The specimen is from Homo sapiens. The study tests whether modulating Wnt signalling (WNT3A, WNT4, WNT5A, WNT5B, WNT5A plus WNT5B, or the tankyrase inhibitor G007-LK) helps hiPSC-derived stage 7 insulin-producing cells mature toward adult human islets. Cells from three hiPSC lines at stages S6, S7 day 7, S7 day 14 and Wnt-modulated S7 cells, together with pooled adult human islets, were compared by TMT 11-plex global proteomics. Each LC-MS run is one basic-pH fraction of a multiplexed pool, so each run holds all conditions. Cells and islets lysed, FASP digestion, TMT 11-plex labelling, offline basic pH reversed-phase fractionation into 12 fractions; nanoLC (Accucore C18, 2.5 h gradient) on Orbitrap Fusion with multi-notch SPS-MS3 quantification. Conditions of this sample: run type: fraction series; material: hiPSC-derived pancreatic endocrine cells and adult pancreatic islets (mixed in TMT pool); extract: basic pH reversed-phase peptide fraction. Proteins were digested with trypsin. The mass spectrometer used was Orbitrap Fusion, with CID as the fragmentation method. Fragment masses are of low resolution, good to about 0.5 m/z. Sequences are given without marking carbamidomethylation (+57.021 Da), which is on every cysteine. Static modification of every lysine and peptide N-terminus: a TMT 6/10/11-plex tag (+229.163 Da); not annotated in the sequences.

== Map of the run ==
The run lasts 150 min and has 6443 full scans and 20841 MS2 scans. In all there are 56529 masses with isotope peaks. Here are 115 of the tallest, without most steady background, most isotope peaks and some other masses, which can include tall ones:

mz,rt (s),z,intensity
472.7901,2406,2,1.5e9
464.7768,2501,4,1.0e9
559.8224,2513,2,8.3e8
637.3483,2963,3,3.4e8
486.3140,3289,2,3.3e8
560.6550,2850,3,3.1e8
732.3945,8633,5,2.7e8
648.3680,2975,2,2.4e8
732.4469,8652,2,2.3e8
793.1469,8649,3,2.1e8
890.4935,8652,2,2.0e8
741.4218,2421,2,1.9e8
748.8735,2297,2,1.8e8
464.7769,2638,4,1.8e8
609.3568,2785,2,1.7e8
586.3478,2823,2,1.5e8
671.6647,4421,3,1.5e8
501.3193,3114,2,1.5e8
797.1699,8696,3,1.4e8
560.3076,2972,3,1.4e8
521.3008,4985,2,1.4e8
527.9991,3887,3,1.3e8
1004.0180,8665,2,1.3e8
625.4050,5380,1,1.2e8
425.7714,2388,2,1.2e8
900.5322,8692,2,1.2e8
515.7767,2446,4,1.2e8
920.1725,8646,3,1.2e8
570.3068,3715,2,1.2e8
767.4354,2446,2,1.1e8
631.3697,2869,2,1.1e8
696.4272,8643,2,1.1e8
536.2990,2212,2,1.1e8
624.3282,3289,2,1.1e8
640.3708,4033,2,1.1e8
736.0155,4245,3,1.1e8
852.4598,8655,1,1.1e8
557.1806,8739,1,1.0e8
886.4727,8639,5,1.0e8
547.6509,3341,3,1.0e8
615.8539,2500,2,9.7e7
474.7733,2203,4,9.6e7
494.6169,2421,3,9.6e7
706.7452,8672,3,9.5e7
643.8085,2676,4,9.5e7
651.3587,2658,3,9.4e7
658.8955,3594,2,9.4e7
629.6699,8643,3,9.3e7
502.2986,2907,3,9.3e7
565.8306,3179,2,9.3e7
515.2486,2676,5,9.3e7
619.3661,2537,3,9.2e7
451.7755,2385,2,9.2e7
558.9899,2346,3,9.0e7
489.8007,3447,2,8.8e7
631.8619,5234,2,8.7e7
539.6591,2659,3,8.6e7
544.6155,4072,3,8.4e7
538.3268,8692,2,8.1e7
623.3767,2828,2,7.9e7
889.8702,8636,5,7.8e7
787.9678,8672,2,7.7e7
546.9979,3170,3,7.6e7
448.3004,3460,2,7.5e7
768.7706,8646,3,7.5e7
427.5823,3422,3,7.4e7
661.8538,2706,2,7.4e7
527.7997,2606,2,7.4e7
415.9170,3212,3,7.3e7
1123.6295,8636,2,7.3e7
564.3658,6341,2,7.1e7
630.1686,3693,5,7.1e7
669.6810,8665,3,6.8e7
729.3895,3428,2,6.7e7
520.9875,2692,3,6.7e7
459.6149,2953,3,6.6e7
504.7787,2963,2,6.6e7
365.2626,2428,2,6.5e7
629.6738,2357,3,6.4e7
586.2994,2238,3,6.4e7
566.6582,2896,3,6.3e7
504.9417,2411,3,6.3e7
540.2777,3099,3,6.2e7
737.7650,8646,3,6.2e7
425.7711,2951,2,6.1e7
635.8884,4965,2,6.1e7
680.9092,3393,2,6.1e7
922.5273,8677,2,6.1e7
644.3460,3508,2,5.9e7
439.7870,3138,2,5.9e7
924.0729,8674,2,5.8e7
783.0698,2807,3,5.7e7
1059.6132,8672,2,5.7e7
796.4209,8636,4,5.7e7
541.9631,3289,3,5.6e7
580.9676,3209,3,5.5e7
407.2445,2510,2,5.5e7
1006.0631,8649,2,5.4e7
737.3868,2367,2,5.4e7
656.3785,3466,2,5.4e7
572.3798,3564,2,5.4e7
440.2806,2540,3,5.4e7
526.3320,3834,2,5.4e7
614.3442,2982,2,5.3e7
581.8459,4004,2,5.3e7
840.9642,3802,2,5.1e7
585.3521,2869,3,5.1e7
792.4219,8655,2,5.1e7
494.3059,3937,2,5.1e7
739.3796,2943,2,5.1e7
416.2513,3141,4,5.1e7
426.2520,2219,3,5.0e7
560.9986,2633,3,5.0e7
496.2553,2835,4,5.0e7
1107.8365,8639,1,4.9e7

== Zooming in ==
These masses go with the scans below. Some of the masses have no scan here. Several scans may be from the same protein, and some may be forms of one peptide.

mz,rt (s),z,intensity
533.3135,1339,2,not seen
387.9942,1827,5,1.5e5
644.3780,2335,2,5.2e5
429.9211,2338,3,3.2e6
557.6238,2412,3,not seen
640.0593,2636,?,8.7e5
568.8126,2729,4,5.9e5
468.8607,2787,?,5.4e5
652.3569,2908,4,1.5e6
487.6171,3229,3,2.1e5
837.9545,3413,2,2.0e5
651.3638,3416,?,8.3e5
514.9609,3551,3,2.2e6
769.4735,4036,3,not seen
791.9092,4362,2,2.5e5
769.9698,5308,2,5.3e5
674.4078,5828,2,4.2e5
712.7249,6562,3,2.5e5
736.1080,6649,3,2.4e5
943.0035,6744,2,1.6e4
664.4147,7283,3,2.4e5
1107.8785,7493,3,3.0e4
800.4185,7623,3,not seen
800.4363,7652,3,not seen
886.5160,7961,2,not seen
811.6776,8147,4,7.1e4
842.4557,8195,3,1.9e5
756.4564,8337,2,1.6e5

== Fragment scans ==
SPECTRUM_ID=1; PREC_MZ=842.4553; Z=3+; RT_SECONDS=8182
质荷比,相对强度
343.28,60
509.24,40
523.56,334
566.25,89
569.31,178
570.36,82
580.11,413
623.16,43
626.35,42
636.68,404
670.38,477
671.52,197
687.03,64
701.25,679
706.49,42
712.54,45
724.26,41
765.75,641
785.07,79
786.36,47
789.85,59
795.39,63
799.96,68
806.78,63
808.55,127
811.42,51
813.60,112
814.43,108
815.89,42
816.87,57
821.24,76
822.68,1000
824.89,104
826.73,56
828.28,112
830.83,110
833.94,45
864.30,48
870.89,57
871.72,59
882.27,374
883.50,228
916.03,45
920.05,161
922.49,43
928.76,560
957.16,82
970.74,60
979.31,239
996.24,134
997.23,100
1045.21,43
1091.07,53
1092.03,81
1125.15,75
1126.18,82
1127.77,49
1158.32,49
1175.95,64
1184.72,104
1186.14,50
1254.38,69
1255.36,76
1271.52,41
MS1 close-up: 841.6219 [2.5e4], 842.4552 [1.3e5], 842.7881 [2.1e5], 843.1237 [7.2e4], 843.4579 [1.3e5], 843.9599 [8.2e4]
Peak assignments: 343.28 = y3 +APR, 569.31 = y5 +PE, 670.38 = y6 +T, 882.27 = y8 +PD, 996.24 = y9 +N, 1254.38 = y11 +EE, 1091.07 = y17 2+, 523.56 = b5 2+, 580.11 = b6 2+ +L, 636.68 = b7 2+ +L, 701.25 = b8 2+ +E, 765.75 = b9 2+ +E, 822.68 = b10 2+ +N, 870.89 = b11 2+ +P, 928.76 = b12 2+ +D, 1092.03 = b15 2+ +TPE, 1127.77 = b16 2+ +A, 864.30 = y8-H2O, 813.60 = b10-H2O 2+, 979.31 = b13 2+ or y9-NH3, 570.36 = y5 isotope, 671.52 = y6 isotope, 997.23 = y9 isotope
Likeliest peptide: DKLTELLEENPDTPEAPR
Chance of being right: 99%

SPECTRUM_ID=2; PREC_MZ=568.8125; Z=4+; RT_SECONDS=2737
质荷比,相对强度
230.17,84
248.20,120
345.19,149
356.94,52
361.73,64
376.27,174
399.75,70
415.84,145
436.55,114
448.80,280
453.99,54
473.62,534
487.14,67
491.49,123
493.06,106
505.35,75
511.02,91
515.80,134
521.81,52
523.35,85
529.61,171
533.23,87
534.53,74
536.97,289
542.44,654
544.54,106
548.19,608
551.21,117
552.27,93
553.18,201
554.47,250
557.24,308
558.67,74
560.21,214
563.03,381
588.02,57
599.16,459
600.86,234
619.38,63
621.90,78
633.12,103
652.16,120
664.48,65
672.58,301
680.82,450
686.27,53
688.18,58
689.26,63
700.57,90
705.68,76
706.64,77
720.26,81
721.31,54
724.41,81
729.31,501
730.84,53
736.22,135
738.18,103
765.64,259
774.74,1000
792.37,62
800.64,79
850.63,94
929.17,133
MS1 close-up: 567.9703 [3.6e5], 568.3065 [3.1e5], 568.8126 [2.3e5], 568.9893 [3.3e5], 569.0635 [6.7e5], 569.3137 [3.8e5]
Peak assignments: 376.27 = y1 +K, 415.84 = y3 2+ +KP, 599.16 = y7 2+, 672.58 = y8 2+ +F, 448.80 = y8 3+, 765.64 = y10 2+ +GE, 345.19 = b1 +D, 686.27 = b5, 664.48 = b12 2+, 633.12 = b15 3+ +DKP, 473.62 = y2 or y4 2+, 600.86 = y14 3+ or b14 3+
Likeliest peptide: DQVGGGGEFGGHDKPK
Chance of being right: 99%

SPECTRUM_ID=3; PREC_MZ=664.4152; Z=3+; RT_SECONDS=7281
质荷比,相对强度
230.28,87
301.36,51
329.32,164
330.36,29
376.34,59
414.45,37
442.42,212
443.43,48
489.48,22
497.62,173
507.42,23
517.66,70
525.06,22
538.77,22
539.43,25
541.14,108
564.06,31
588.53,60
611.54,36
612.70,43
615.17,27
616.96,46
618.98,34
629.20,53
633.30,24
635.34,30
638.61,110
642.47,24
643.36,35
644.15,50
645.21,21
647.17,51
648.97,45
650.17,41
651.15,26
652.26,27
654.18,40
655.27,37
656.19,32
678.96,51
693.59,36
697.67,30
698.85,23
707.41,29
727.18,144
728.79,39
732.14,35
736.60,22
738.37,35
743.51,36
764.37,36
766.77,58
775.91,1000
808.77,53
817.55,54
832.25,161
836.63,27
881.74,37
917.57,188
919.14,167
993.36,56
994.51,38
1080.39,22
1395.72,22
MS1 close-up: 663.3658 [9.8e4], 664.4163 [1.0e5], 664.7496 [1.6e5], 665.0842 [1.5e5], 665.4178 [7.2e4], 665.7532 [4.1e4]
Peak assignments: 376.34 = y1 +K, 497.62 = y4 2+ +PYK, 541.14 = y5 2+ +S, 727.18 = y9 2+, 775.91 = y10 2+ +P, 832.25 = y11 2+ +I, 329.32 = b1 +V, 442.42 = b2 +I, 539.43 = b3 +P, 693.59 = b5 +PG, 808.77 = b11 2+, 301.36 = a1, 414.45 = a2, 443.43 = b2 isotope
Likeliest peptide: VIPPGAFSPYKK
Chance of being right: 99%

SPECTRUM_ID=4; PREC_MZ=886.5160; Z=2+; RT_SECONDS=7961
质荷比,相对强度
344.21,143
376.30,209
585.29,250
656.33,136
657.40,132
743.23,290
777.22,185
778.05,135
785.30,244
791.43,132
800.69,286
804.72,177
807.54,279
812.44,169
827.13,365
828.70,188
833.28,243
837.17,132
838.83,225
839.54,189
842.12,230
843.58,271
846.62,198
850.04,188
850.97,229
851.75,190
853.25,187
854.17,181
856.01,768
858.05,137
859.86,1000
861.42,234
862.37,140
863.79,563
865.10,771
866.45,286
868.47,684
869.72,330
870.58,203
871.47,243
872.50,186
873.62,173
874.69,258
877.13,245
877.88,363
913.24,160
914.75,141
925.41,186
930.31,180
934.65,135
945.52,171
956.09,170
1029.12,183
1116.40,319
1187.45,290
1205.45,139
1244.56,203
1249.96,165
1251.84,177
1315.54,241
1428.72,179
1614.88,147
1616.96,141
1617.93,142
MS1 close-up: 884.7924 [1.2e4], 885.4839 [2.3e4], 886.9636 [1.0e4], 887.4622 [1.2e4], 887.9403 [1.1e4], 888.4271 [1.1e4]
Peak assignments: 1116.40 = y11, 1187.45 = y12 +A, 1315.54 = y13 +Q, 1428.72 = y14 +L, 344.21 = b1 +N, 585.29 = b3 +LQ, 656.33 = b4 +A, 743.23 = b5 +S, 913.24 = b7 +GL
Likeliest peptide: NLQASGLTTLGQALR
Chance of being right: 99%

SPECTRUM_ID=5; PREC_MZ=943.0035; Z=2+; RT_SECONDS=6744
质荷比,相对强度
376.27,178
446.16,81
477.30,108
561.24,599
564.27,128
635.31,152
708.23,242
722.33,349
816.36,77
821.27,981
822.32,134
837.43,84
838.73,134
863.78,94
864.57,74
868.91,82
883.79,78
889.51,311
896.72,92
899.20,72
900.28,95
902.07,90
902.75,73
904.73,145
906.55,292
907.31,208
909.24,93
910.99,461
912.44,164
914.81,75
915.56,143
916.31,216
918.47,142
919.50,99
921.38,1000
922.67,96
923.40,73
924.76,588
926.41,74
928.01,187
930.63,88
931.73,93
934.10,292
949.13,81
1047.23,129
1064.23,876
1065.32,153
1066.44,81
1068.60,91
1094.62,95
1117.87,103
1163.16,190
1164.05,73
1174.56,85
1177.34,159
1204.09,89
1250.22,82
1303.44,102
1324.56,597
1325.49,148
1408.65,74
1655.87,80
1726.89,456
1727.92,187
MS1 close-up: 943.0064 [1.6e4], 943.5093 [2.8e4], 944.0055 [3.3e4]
Peak assignments: 376.27 = y1 +K, 477.30 = y2 +T, 564.27 = y3 +S, 635.31 = y4 +A, 722.33 = y5 +S, 1177.34 = y9, 1324.56 = y10 +F, 446.16 = b2 +SE, 561.24 = b3 +D, 708.23 = b4 +F, 949.13 = b6 +LQ, 1250.22 = b9 +DVS, 1408.65 = b11 +AS, 1303.44 = b10-H2O, 821.27 = y6 or b5, 1047.23 = b7-NH3 or y8-NH3, 1064.23 = y8 or b7, 934.10 = precursor-H2O 2+, 1325.49 = y10 isotope
Likeliest peptide: SEDFLQDVSASTK
Chance of being right: 99%

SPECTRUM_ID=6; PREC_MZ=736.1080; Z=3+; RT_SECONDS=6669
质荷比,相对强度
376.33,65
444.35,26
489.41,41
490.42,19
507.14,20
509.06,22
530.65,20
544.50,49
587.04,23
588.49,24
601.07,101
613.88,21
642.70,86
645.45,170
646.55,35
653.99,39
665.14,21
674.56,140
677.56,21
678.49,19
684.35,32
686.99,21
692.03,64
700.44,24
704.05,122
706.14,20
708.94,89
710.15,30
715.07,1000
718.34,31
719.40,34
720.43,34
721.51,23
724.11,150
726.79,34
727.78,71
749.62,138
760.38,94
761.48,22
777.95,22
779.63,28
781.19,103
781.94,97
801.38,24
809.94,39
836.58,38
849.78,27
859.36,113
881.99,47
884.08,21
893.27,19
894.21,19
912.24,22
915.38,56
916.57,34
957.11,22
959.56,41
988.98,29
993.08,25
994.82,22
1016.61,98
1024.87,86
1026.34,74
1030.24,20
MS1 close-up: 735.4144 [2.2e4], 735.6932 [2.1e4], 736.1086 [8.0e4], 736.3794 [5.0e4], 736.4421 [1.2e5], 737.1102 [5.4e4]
Peak assignments: 376.33 = y1 +K, 489.41 = y2 +L, 645.45 = y4 +GV, 760.38 = y5 +N(+0.98), 881.99 = y12 2+, 444.35 = b2 +VD, 1016.61 = b5 +KQS, 601.07 = b7 2+ +AL, 674.56 = b8 2+ +M(+15.99), 724.11 = b9 2+ +V, 781.19 = b10 2+ +N(+0.98), 715.07 = b9-H2O 2+, 859.36 = y6 or b12 2+, 646.55 = y4 isotope, 761.48 = y5 isotope
Likeliest peptide: VDKQSALM(+15.99)VN(+0.98)GVLK
Chance of being right: 98%

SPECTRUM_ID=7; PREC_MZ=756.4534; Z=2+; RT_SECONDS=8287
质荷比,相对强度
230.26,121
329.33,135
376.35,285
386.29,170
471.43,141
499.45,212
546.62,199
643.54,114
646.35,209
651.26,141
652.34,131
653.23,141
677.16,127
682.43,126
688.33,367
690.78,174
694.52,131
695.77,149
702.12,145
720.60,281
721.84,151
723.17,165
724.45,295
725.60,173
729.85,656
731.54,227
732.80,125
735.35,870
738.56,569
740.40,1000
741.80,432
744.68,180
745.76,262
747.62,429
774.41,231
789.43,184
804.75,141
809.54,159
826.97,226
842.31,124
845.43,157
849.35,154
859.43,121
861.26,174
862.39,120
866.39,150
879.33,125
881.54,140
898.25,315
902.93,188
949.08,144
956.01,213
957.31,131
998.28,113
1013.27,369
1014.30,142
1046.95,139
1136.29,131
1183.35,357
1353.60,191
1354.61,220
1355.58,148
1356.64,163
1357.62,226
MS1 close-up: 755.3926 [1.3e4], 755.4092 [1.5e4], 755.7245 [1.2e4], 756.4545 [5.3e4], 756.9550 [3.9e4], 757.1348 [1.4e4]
Peak assignments: 376.35 = y1 +K, 651.26 = y3 +FQ, 738.56 = y4 +S, 866.39 = y5 +Q, 1013.27 = y6 +F, 1183.35 = y8 +GI, 329.33 = b1 +V, 386.29 = b2 +G, 499.45 = b3 +I, 646.35 = b4 +F, 774.41 = b5 +Q, 861.26 = b6 +S, 849.35 = y5-NH3, 471.43 = a3, 747.62 = precursor-H2O 2+, 862.39 = b6 isotope, 1014.30 = y6 isotope
Likeliest peptide: VGIFQSFQK
Chance of being right: 99%

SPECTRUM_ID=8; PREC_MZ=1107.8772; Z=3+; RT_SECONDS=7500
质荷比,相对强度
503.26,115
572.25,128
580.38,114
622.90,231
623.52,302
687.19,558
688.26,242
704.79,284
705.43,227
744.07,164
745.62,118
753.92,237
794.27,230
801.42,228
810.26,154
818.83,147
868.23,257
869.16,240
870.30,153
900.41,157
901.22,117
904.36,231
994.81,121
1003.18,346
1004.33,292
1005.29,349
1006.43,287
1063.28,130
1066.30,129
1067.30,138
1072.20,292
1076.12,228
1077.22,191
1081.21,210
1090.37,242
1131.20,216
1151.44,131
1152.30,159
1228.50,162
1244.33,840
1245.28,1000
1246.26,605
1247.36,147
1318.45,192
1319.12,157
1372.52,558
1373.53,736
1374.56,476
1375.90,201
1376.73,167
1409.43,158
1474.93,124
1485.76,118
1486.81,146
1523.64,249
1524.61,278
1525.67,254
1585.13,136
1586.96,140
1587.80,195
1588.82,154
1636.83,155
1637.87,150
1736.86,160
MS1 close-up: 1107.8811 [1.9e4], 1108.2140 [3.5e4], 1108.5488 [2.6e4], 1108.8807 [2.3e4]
Peak assignments: 580.38 = y3 +GFK, 868.23 = y5 +CQ, 1005.29 = y6 +H, 503.26 = y6 2+, 1076.12 = y7 +A, 1244.33 = y9 +PA, 1372.52 = y11 +GA, 1485.76 = y12 +I, 794.27 = y13 2+ +T, 1318.45 = y23 2+, 1375.90 = y24 2+ +D, 572.25 = b3 +VQD, 687.19 = b4 +D, 744.07 = b5 +G, 1003.18 = b8 +GSD, 1131.20 = b9 +Q, 1245.28 = b10 +N, 1523.64 = b12 +YD, 818.83 = b13 2+ +I, 994.81 = b17-H2O 2+, 688.26 = b4 isotope, 1077.22 = y7 isotope, 1246.26 = b10 isotope, 1524.61 = b12 isotope
Likeliest peptide: VQDDGGSDQNYDIVTIGAPAAHCQGFK
Chance of being right: 99%

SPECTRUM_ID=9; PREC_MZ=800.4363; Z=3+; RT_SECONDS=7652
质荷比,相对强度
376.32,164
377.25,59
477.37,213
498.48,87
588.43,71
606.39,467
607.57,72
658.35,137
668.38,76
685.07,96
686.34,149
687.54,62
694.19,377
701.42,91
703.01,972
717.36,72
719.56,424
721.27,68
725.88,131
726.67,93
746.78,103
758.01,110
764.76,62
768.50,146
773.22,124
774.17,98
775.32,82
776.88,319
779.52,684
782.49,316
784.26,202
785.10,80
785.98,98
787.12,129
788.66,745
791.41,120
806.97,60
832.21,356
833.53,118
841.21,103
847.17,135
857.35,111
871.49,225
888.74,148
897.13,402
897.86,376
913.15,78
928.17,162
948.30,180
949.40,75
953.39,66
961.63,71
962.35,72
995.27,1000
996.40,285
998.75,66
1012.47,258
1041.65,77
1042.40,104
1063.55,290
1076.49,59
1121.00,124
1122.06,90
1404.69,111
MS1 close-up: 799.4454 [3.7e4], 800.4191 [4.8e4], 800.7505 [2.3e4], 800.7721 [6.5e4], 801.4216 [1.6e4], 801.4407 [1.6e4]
Peak assignments: 376.32 = y1 +K, 477.37 = y2 +T, 606.39 = y3 +E, 719.56 = y4 +I, 1076.49 = y7 +QTQ, 1404.69 = y11, 703.01 = y11 2+, 784.26 = y12 2+ +Y, 928.17 = y15 2+ +SSL, 498.48 = b7 2+, 776.88 = b13 2+, 897.86 = b15 2+ +QI, 962.35 = b16 2+ +E, 588.43 = y3-H2O, 717.36 = b12-H2O 2+, 888.74 = b15-H2O 2+, 701.42 = b5-H2O or y4-H2O, 841.21 = y13 2+ or b14 2+, 1012.47 = b17 2+ or y17 2+, 607.57 = y3 isotope
Likeliest peptide: FPASSLYPSGSQTQIETK
Chance of being right: 99%

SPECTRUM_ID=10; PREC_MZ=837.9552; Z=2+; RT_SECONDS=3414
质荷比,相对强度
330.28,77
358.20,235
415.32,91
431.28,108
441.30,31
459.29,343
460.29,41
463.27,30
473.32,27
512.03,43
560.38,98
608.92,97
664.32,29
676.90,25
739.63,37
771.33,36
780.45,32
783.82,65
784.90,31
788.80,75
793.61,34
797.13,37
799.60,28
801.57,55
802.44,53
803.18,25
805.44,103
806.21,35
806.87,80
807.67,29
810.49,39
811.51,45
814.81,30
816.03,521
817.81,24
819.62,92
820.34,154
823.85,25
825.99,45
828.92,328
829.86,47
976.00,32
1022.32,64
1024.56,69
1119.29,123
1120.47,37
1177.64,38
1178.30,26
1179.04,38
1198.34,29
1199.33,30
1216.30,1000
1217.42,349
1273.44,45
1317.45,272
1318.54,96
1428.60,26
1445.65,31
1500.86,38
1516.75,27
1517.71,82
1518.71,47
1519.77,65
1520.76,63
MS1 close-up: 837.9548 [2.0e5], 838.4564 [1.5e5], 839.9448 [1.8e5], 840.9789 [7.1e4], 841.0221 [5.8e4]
Peak assignments: 1022.32 = y10, 1119.29 = y11 +P, 560.38 = y11 2+, 1216.30 = y12 +P, 608.92 = y12 2+, 1317.45 = y13 +T, 358.20 = b1 +Q, 459.29 = b2 +T, 1198.34 = y12-H2O, 1199.33 = y12-NH3, 1178.30 = b10-NH3, 431.28 = a2, 828.92 = precursor-H2O 2+, 460.29 = b2 isotope, 1120.47 = y11 isotope, 1217.42 = y12 isotope, 1318.54 = y13 isotope
Likeliest peptide: QTPPPVSATSGTFR
Chance of being right: 99%

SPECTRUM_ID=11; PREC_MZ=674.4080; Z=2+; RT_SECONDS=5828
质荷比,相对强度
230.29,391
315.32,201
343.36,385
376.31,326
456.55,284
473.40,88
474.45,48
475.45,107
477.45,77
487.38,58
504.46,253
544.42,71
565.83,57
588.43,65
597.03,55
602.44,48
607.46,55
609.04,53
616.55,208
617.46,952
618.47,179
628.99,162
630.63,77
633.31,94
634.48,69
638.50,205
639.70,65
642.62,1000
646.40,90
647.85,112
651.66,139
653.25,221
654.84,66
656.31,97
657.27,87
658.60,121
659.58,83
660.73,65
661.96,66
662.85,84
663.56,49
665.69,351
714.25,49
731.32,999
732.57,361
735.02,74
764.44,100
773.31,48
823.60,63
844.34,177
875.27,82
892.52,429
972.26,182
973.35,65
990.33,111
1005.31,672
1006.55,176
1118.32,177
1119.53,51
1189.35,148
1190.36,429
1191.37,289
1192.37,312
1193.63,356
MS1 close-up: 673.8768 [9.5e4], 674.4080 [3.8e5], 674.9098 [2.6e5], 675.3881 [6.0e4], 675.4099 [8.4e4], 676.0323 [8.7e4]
Peak assignments: 376.31 = y1 +K, 504.46 = y2 +Q, 617.46 = y3 +I, 892.52 = y5 +CD, 1005.31 = y6 +L, 343.36 = b1 +I, 456.55 = b2 +L, 616.55 = b3 +C, 731.32 = b4 +D, 844.34 = b5 +I, 487.38 = y2-NH3, 315.32 = a1, 588.43 = a3, 665.69 = precursor-H2O 2+, 618.47 = y3 isotope
Likeliest peptide: ILCDIQK
Chance of being right: 99%

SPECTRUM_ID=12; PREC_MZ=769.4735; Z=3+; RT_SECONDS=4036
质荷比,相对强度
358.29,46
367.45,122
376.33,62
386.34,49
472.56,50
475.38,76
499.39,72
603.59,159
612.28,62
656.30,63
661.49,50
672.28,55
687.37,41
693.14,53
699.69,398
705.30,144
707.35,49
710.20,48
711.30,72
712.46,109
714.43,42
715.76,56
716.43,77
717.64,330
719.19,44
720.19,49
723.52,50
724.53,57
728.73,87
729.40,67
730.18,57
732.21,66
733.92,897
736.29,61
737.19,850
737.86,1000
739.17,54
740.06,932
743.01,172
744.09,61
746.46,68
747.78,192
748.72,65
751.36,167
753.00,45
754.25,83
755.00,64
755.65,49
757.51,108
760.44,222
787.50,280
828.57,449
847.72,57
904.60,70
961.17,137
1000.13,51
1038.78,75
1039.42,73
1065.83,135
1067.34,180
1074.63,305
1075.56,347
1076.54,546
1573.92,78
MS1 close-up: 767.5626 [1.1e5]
Peak assignments: 376.33 = y1 +K, 367.45 = y2 2+ +K, 740.06 = y7 2+, 904.60 = y10 2+ +LTD, 961.17 = y11 2+ +L, 386.34 = b2 +GV, 499.39 = b3 +L, 612.28 = b4 +L, 828.57 = b6 +TD, 1573.92 = b11, 787.50 = b11 2+, 716.43 = y2-NH3, 603.59 = y4 2+ or y10 3+
Likeliest peptide: GVLLTDGSEKDKK
Chance of being right: 99%

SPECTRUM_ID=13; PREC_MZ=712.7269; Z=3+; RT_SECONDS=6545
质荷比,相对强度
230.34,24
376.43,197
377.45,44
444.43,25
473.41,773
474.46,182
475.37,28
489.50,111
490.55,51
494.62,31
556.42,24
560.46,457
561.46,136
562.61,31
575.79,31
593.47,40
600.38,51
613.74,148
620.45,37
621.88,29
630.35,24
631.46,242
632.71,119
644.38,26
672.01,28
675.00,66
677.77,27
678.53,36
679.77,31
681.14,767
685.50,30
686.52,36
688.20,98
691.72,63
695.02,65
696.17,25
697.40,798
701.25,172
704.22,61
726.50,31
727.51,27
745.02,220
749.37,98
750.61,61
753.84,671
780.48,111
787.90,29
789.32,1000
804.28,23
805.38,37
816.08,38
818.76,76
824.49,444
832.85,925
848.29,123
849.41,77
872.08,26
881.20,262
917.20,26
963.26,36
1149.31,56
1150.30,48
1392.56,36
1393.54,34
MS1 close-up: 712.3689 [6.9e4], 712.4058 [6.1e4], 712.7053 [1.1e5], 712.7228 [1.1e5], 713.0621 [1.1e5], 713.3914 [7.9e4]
Peak assignments: 376.43 = y1 +K, 473.41 = y2 +P, 560.46 = y3 +S, 631.46 = y4 +A, 593.47 = b3 +TYV, 749.37 = b5 +GV, 848.29 = b6 +V, 1392.56 = b11, 753.84 = b12 2+ +L, 789.32 = b13 2+ +A, 832.85 = b14 2+ +S, 881.20 = b15 2+ +P, 726.50 = y5-H2O, 688.20 = b11-H2O 2+, 872.08 = b15-H2O 2+, 377.45 = y1 isotope, 474.46 = y2 isotope, 561.46 = y3 isotope, 849.41 = b6 isotope, 1393.54 = b11 isotope
Likeliest peptide: TYVGVVDGENELASPK
Chance of being right: 99%

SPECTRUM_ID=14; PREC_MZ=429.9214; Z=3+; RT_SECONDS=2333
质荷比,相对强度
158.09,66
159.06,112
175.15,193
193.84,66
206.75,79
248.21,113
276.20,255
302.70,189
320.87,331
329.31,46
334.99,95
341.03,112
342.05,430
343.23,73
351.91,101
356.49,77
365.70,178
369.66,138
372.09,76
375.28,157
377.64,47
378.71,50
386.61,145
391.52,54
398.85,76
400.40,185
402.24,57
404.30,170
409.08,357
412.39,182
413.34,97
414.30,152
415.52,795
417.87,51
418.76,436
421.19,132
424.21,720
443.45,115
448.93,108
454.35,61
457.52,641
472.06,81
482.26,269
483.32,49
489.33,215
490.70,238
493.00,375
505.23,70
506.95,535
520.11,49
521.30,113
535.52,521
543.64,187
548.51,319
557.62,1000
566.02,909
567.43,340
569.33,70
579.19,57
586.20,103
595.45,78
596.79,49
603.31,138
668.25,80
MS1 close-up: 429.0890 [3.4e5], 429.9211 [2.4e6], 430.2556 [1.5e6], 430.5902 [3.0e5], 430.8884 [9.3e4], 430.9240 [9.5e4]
Peak assignments: 175.15 = y1 +R, 276.20 = y2 +T, 375.28 = y3 +V, 489.33 = y4 +N, 603.31 = y5 +N, 193.84 = b1 2+ +R, 400.40 = b4 2+ +IWN, 457.52 = b5 2+ +N, 506.95 = b6 2+ +V, 557.62 = b7 2+ +T, 158.09 = y1-NH3, 482.26 = b2-NH3, 424.21 = precursor-H2O 3+, 159.06 = W immonium, 483.32 = b2-NH3 isotope
Likeliest peptide: RIWNNVTR
Chance of being right: 99%

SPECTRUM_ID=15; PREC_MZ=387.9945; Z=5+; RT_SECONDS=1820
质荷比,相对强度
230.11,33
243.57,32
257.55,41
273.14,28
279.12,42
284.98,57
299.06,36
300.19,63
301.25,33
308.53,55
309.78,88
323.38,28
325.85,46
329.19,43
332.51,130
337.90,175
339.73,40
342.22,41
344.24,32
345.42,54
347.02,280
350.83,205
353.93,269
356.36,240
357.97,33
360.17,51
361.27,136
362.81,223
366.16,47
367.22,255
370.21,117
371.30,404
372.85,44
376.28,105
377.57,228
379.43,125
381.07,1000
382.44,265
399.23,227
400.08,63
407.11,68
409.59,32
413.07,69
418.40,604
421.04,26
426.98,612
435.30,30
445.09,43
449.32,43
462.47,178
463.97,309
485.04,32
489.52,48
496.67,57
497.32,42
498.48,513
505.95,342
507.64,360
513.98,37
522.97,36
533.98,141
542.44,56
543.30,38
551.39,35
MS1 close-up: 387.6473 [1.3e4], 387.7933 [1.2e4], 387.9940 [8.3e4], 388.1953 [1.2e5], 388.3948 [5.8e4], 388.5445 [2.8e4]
Peak assignments: 362.81 = y5 2+, 426.98 = y6 2+ +Q, 462.47 = y7 2+ +A, 505.95 = y8 2+ +S, 350.83 = b4 2+, 399.23 = b5 2+ +P, 463.97 = b6 2+ +E, 507.64 = b7 2+ +S, 498.48 = b7-H2O 2+, 533.98 = b8-H2O 2+
Likeliest peptide: AFHDPESAQQHFHR
Chance of being right: 85%
Alternative assignments: another sequence or form (prob. 15%)

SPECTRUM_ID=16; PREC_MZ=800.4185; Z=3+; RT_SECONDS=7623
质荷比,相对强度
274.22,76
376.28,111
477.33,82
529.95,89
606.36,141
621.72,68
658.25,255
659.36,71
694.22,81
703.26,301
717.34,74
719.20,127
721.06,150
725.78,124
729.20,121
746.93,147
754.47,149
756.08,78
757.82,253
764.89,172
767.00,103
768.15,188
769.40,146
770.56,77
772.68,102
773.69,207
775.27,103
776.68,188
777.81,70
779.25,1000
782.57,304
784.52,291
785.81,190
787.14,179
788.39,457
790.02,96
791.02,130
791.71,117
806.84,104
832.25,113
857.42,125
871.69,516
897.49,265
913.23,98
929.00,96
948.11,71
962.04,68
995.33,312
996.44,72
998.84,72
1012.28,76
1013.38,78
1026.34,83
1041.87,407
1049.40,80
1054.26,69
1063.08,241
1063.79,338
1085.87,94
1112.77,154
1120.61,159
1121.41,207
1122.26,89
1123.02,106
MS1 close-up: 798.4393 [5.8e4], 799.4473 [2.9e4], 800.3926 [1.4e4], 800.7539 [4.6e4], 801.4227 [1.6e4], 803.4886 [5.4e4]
Peak assignments: 274.22 = y2 +VR, 658.25 = y6, 529.95 = y9 2+ +RDE, 929.00 = y16 2+, 1041.87 = y18 2+ +PE, 729.20 = b5, 806.84 = b12 2+, 871.69 = b13 2+ +E, 1063.79 = b17 2+, 782.57 = b6-H2O, 659.36 = y6 isotope
Likeliest peptide: SPESVALIWERDEPGTEVR
Chance of being right: 99%

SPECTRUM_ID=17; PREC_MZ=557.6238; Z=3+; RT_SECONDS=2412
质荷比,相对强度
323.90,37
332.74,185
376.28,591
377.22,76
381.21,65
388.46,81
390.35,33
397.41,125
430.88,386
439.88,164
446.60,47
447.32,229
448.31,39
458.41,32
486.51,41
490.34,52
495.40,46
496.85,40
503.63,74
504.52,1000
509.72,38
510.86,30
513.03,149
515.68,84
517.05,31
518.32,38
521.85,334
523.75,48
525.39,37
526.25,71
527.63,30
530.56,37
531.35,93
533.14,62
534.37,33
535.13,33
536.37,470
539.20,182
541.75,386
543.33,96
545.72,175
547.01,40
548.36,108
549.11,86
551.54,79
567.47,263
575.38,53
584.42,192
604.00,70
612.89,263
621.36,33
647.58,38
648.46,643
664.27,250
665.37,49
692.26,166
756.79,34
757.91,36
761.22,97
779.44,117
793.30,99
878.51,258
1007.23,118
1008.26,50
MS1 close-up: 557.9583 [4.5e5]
Peak assignments: 376.28 = y1 +K, 447.32 = y2 +A, 332.74 = y4 2+ +CG, 793.30 = y5 +E, 397.41 = y5 2+, 490.34 = y7 2+ +SV, 458.41 = b2 +NN, 621.36 = b3 +Y, 692.26 = b4 +A, 779.44 = b5 +S, 390.35 = b5 2+, 878.51 = b6 +V, 439.88 = b6 2+, 584.42 = b8 2+ +EC, 612.89 = b9 2+ +G, 648.46 = b10 2+ +A, 430.88 = b6-H2O 2+, 504.52 = b7 2+ or y3, 664.27 = y4 or y10 2+, 377.22 = y1 isotope, 448.31 = y2 isotope
Likeliest peptide: NNYASVECGAK
Chance of being right: 99%

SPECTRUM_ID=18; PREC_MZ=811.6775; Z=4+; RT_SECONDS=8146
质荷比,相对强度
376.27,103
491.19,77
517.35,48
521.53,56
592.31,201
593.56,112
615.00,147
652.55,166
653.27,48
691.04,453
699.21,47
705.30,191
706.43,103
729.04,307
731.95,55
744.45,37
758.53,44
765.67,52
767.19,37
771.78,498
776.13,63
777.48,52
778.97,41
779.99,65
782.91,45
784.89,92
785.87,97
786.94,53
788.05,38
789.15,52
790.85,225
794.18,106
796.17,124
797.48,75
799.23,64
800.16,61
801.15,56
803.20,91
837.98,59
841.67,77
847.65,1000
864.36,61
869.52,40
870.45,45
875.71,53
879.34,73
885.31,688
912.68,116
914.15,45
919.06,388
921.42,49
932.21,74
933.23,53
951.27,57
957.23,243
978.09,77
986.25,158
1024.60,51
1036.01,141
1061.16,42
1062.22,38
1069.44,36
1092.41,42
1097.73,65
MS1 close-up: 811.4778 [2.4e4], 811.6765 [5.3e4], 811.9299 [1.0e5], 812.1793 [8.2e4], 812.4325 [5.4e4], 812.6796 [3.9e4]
Peak assignments: 376.27 = y3 +SNR, 491.19 = y4 +D, 592.31 = y5 +T, 705.30 = y6 +I, 784.89 = b11 2+, 615.00 = b13 3+ +CN, 978.09 = b14 2+ +L, 652.55 = b14 3+, 1036.01 = b15 2+ +D, 691.04 = b15 3+, 771.78 = b17 3+ +LE, 885.31 = b20 3+ +NLI, 957.23 = b22 3+ +TD, 986.25 = b23 3+ +S, 912.68 = b13-H2O 2+ or b21-H2O 3+, 706.43 = y6 isotope
Likeliest peptide: VAM(+15.99)KHPSAVTACNLDLENLITDSNR
Chance of being right: 99%

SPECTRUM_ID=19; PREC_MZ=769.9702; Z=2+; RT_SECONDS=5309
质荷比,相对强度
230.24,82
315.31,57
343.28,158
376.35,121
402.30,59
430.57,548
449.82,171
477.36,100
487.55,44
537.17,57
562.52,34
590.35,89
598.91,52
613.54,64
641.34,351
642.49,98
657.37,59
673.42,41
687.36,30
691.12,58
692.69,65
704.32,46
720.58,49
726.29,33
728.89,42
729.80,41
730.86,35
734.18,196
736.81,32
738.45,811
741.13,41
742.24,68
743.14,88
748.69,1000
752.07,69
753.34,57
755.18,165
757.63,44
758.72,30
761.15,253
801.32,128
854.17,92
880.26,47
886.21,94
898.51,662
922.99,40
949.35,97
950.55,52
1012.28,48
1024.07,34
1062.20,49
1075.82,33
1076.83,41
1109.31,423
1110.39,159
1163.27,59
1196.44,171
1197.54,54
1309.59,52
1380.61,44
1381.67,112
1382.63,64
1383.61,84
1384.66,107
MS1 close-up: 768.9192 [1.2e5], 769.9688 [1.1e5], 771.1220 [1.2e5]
Peak assignments: 376.35 = y1 +K, 477.36 = y2 +T, 590.35 = y3 +L, 704.32 = y4 +N, 801.32 = y5 +P, 898.51 = y6 +P, 449.82 = y6 2+, 1109.31 = y8 +PN, 1196.44 = y9 +S, 598.91 = y9 2+, 343.28 = b1 +L, 430.57 = b2 +S, 641.34 = b4 +PN, 738.45 = b5 +P, 949.35 = b7 +PN, 687.36 = y4-NH3, 720.58 = b5-H2O, 315.31 = a1, 402.30 = a2, 613.54 = a4, 761.15 = precursor-H2O 2+, 642.49 = b4 isotope, 1110.39 = y8 isotope, 1197.54 = y9 isotope
Likeliest peptide: LSPNPPNLTK
Chance of being right: 99%

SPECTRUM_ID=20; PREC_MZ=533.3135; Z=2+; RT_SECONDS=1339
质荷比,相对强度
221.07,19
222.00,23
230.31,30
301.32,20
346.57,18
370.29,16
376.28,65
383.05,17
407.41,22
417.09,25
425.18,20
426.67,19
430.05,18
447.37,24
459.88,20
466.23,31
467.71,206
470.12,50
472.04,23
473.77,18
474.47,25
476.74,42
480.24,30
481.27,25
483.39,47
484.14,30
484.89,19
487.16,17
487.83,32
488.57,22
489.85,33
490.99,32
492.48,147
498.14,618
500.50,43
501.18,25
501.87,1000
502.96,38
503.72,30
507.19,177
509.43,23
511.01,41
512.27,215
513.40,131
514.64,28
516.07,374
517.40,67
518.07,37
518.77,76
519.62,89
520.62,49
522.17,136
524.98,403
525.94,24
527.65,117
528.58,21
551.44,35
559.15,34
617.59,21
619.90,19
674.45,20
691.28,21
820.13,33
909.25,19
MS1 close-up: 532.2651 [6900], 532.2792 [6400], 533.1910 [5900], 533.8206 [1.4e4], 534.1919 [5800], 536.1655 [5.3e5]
Peak assignments: no ion series assigned
Likeliest peptide: none found

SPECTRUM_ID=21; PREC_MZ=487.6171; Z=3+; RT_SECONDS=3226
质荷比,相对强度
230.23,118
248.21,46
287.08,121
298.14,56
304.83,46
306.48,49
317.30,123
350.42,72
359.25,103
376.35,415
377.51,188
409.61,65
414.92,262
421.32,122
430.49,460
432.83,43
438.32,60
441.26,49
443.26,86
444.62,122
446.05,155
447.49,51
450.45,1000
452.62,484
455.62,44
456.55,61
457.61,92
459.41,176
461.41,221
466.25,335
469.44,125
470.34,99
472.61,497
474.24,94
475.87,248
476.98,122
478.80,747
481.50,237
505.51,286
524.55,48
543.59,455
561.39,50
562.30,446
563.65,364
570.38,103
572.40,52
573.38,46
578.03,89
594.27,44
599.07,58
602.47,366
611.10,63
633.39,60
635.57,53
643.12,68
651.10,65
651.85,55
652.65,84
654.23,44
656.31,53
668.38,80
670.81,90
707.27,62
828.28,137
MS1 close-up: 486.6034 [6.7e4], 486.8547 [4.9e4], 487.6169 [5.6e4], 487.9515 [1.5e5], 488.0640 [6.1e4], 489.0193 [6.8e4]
Peak assignments: 376.35 = y1 +K, 505.51 = y2 +E, 562.30 = y3 +G, 633.39 = y4 +A, 317.30 = y4 2+, 430.49 = y6 2+ +PE, 602.47 = b4, 350.42 = b5 2+ +P, 414.92 = b6 2+ +E, 450.45 = b7 2+ +A, 478.80 = b8 2+ +G, 543.59 = b9 2+ +E, 359.25 = y1-NH3, 461.41 = a3
Likeliest peptide: TASLPEAGEK
Chance of being right: 99%

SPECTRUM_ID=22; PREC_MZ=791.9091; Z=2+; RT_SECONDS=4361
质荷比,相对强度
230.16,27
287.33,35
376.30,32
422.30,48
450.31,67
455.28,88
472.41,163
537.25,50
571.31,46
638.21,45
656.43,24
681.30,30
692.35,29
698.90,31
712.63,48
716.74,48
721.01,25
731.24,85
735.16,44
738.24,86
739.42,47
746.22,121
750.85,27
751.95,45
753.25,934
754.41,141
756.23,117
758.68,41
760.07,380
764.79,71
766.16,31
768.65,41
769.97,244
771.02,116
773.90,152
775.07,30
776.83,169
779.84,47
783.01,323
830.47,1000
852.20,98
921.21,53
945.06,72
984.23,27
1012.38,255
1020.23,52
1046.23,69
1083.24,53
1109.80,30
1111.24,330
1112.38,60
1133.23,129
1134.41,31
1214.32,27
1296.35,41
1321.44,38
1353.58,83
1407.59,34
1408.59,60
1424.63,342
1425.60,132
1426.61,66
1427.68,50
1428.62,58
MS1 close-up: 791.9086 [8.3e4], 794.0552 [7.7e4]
Peak assignments: 472.41 = y4, 571.31 = y5 +V, 731.24 = y6 +C, 830.47 = y7 +V, 1046.23 = y9 +TD, 1133.23 = y10 +S, 1296.35 = y11 +Y, 537.25 = b3 +GYS, 638.21 = b4 +T, 753.25 = b5 +D, 852.20 = b6 +V, 1012.38 = b7 +C, 1111.24 = b8 +V, 1321.44 = b10 +PI, 1408.59 = b11 +S, 455.28 = y4-NH3, 735.16 = b5-H2O, 783.01 = precursor-H2O 2+, 754.41 = b5 isotope, 1112.38 = b8 isotope, 1134.41 = y10 isotope
Likeliest peptide: GYSTDVCVPISR
Chance of being right: 99%

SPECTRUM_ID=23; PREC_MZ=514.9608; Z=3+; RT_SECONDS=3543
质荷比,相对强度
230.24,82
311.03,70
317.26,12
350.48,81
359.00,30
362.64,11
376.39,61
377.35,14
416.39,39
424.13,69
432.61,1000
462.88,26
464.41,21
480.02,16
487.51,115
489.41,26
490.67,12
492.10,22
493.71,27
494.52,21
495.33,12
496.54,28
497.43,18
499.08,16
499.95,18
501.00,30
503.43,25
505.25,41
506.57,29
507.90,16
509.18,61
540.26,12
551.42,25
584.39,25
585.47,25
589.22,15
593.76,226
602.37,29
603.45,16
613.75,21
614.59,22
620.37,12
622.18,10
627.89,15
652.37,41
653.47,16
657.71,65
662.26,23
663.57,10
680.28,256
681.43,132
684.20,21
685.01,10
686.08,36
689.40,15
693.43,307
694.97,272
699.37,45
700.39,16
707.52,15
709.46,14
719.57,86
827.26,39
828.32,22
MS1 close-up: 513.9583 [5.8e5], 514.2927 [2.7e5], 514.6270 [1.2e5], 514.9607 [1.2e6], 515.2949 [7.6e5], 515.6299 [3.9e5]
Peak assignments: 376.39 = y1 +K, 432.61 = y5 2+, 613.75 = y8 2+ +FSE, 464.41 = b2 +SF, 551.42 = b3 +S, 680.28 = b4 +E, 827.26 = b5 +F, 462.88 = b6 2+ +P, 584.39 = b8 2+ +SR, 602.37 = y3-NH3, 350.48 = y4-NH3 2+, 377.35 = y1 isotope, 681.43 = b4 isotope, 828.32 = b5 isotope
Likeliest peptide: SFSEFPSRK
Chance of being right: 99%

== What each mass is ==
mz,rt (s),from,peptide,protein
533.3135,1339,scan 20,unassigned,-
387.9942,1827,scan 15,AFHDPESAQQHFHR,ZNF451
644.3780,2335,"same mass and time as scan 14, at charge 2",RIWNNVTR,VARS1
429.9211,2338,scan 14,RIWNNVTR,VARS1
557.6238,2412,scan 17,NNYASVECGAK,SUCO
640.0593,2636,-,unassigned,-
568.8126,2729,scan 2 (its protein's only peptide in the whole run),DQVGGGGEFGGHDKPK,SLC32A1 (rests on one peptide)
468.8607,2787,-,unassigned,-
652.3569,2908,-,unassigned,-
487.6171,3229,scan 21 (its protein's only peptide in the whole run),TASLPEAGEK,IDS (rests on one peptide)
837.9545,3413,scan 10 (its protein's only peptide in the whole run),QTPPPVSATSGTFR,HMBOX1 (rests on one peptide)
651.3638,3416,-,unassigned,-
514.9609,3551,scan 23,SFSEFPSRK,SKIC2
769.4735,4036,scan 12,GVLLTDGSEKDKK,SMARCA4
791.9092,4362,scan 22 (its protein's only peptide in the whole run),GYSTDVCVPISR,LDHD (rests on one peptide)
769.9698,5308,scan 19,LSPNPPNLTK,SMARCA4
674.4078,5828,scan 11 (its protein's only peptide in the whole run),ILCDIQK,KNTC1 (rests on one peptide)
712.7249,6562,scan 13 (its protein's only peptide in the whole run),TYVGVVDGENELASPK,VIL1 (rests on one peptide)
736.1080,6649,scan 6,VDKQSALM(+15.99)VN(+0.98)GVLK,SMARCA4
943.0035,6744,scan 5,SEDFLQDVSASTK,PARP1
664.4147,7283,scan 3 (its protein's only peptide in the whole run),VIPPGAFSPYKK,SLIT2 (rests on one peptide)
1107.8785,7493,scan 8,VQDDGGSDQNYDIVTIGAPAAHCQGFK,INPP4A
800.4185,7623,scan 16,SPESVALIWERDEPGTEVR,ACSS1
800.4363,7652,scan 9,FPASSLYPSGSQTQIETK,DST
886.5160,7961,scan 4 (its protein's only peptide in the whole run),NLQASGLTTLGQALR,INTS6L (rests on one peptide)
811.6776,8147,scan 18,VAM(+15.99)KHPSAVTACNLDLENLITDSNR,COPG2
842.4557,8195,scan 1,DKLTELLEENPDTPEAPR,DST
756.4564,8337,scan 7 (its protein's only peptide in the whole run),VGIFQSFQK,DDX28 (rests on one peptide)

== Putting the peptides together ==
- Scans 1 and 9: 2 peptides of Dystonin (DST, Q03001). These scans cover residues 4577-4594 and 7124-7141 of its 7570 residues.
- Scans 6, 12 and 19: 3 peptides of SWI/SNF-related matrix-associated actin-dependent regulator of chromatin subfamily A member 4 (SMARCA4, P51532). These scans cover residues 742-755, 1015-1027 and 1451-1460 of its 1647 residues.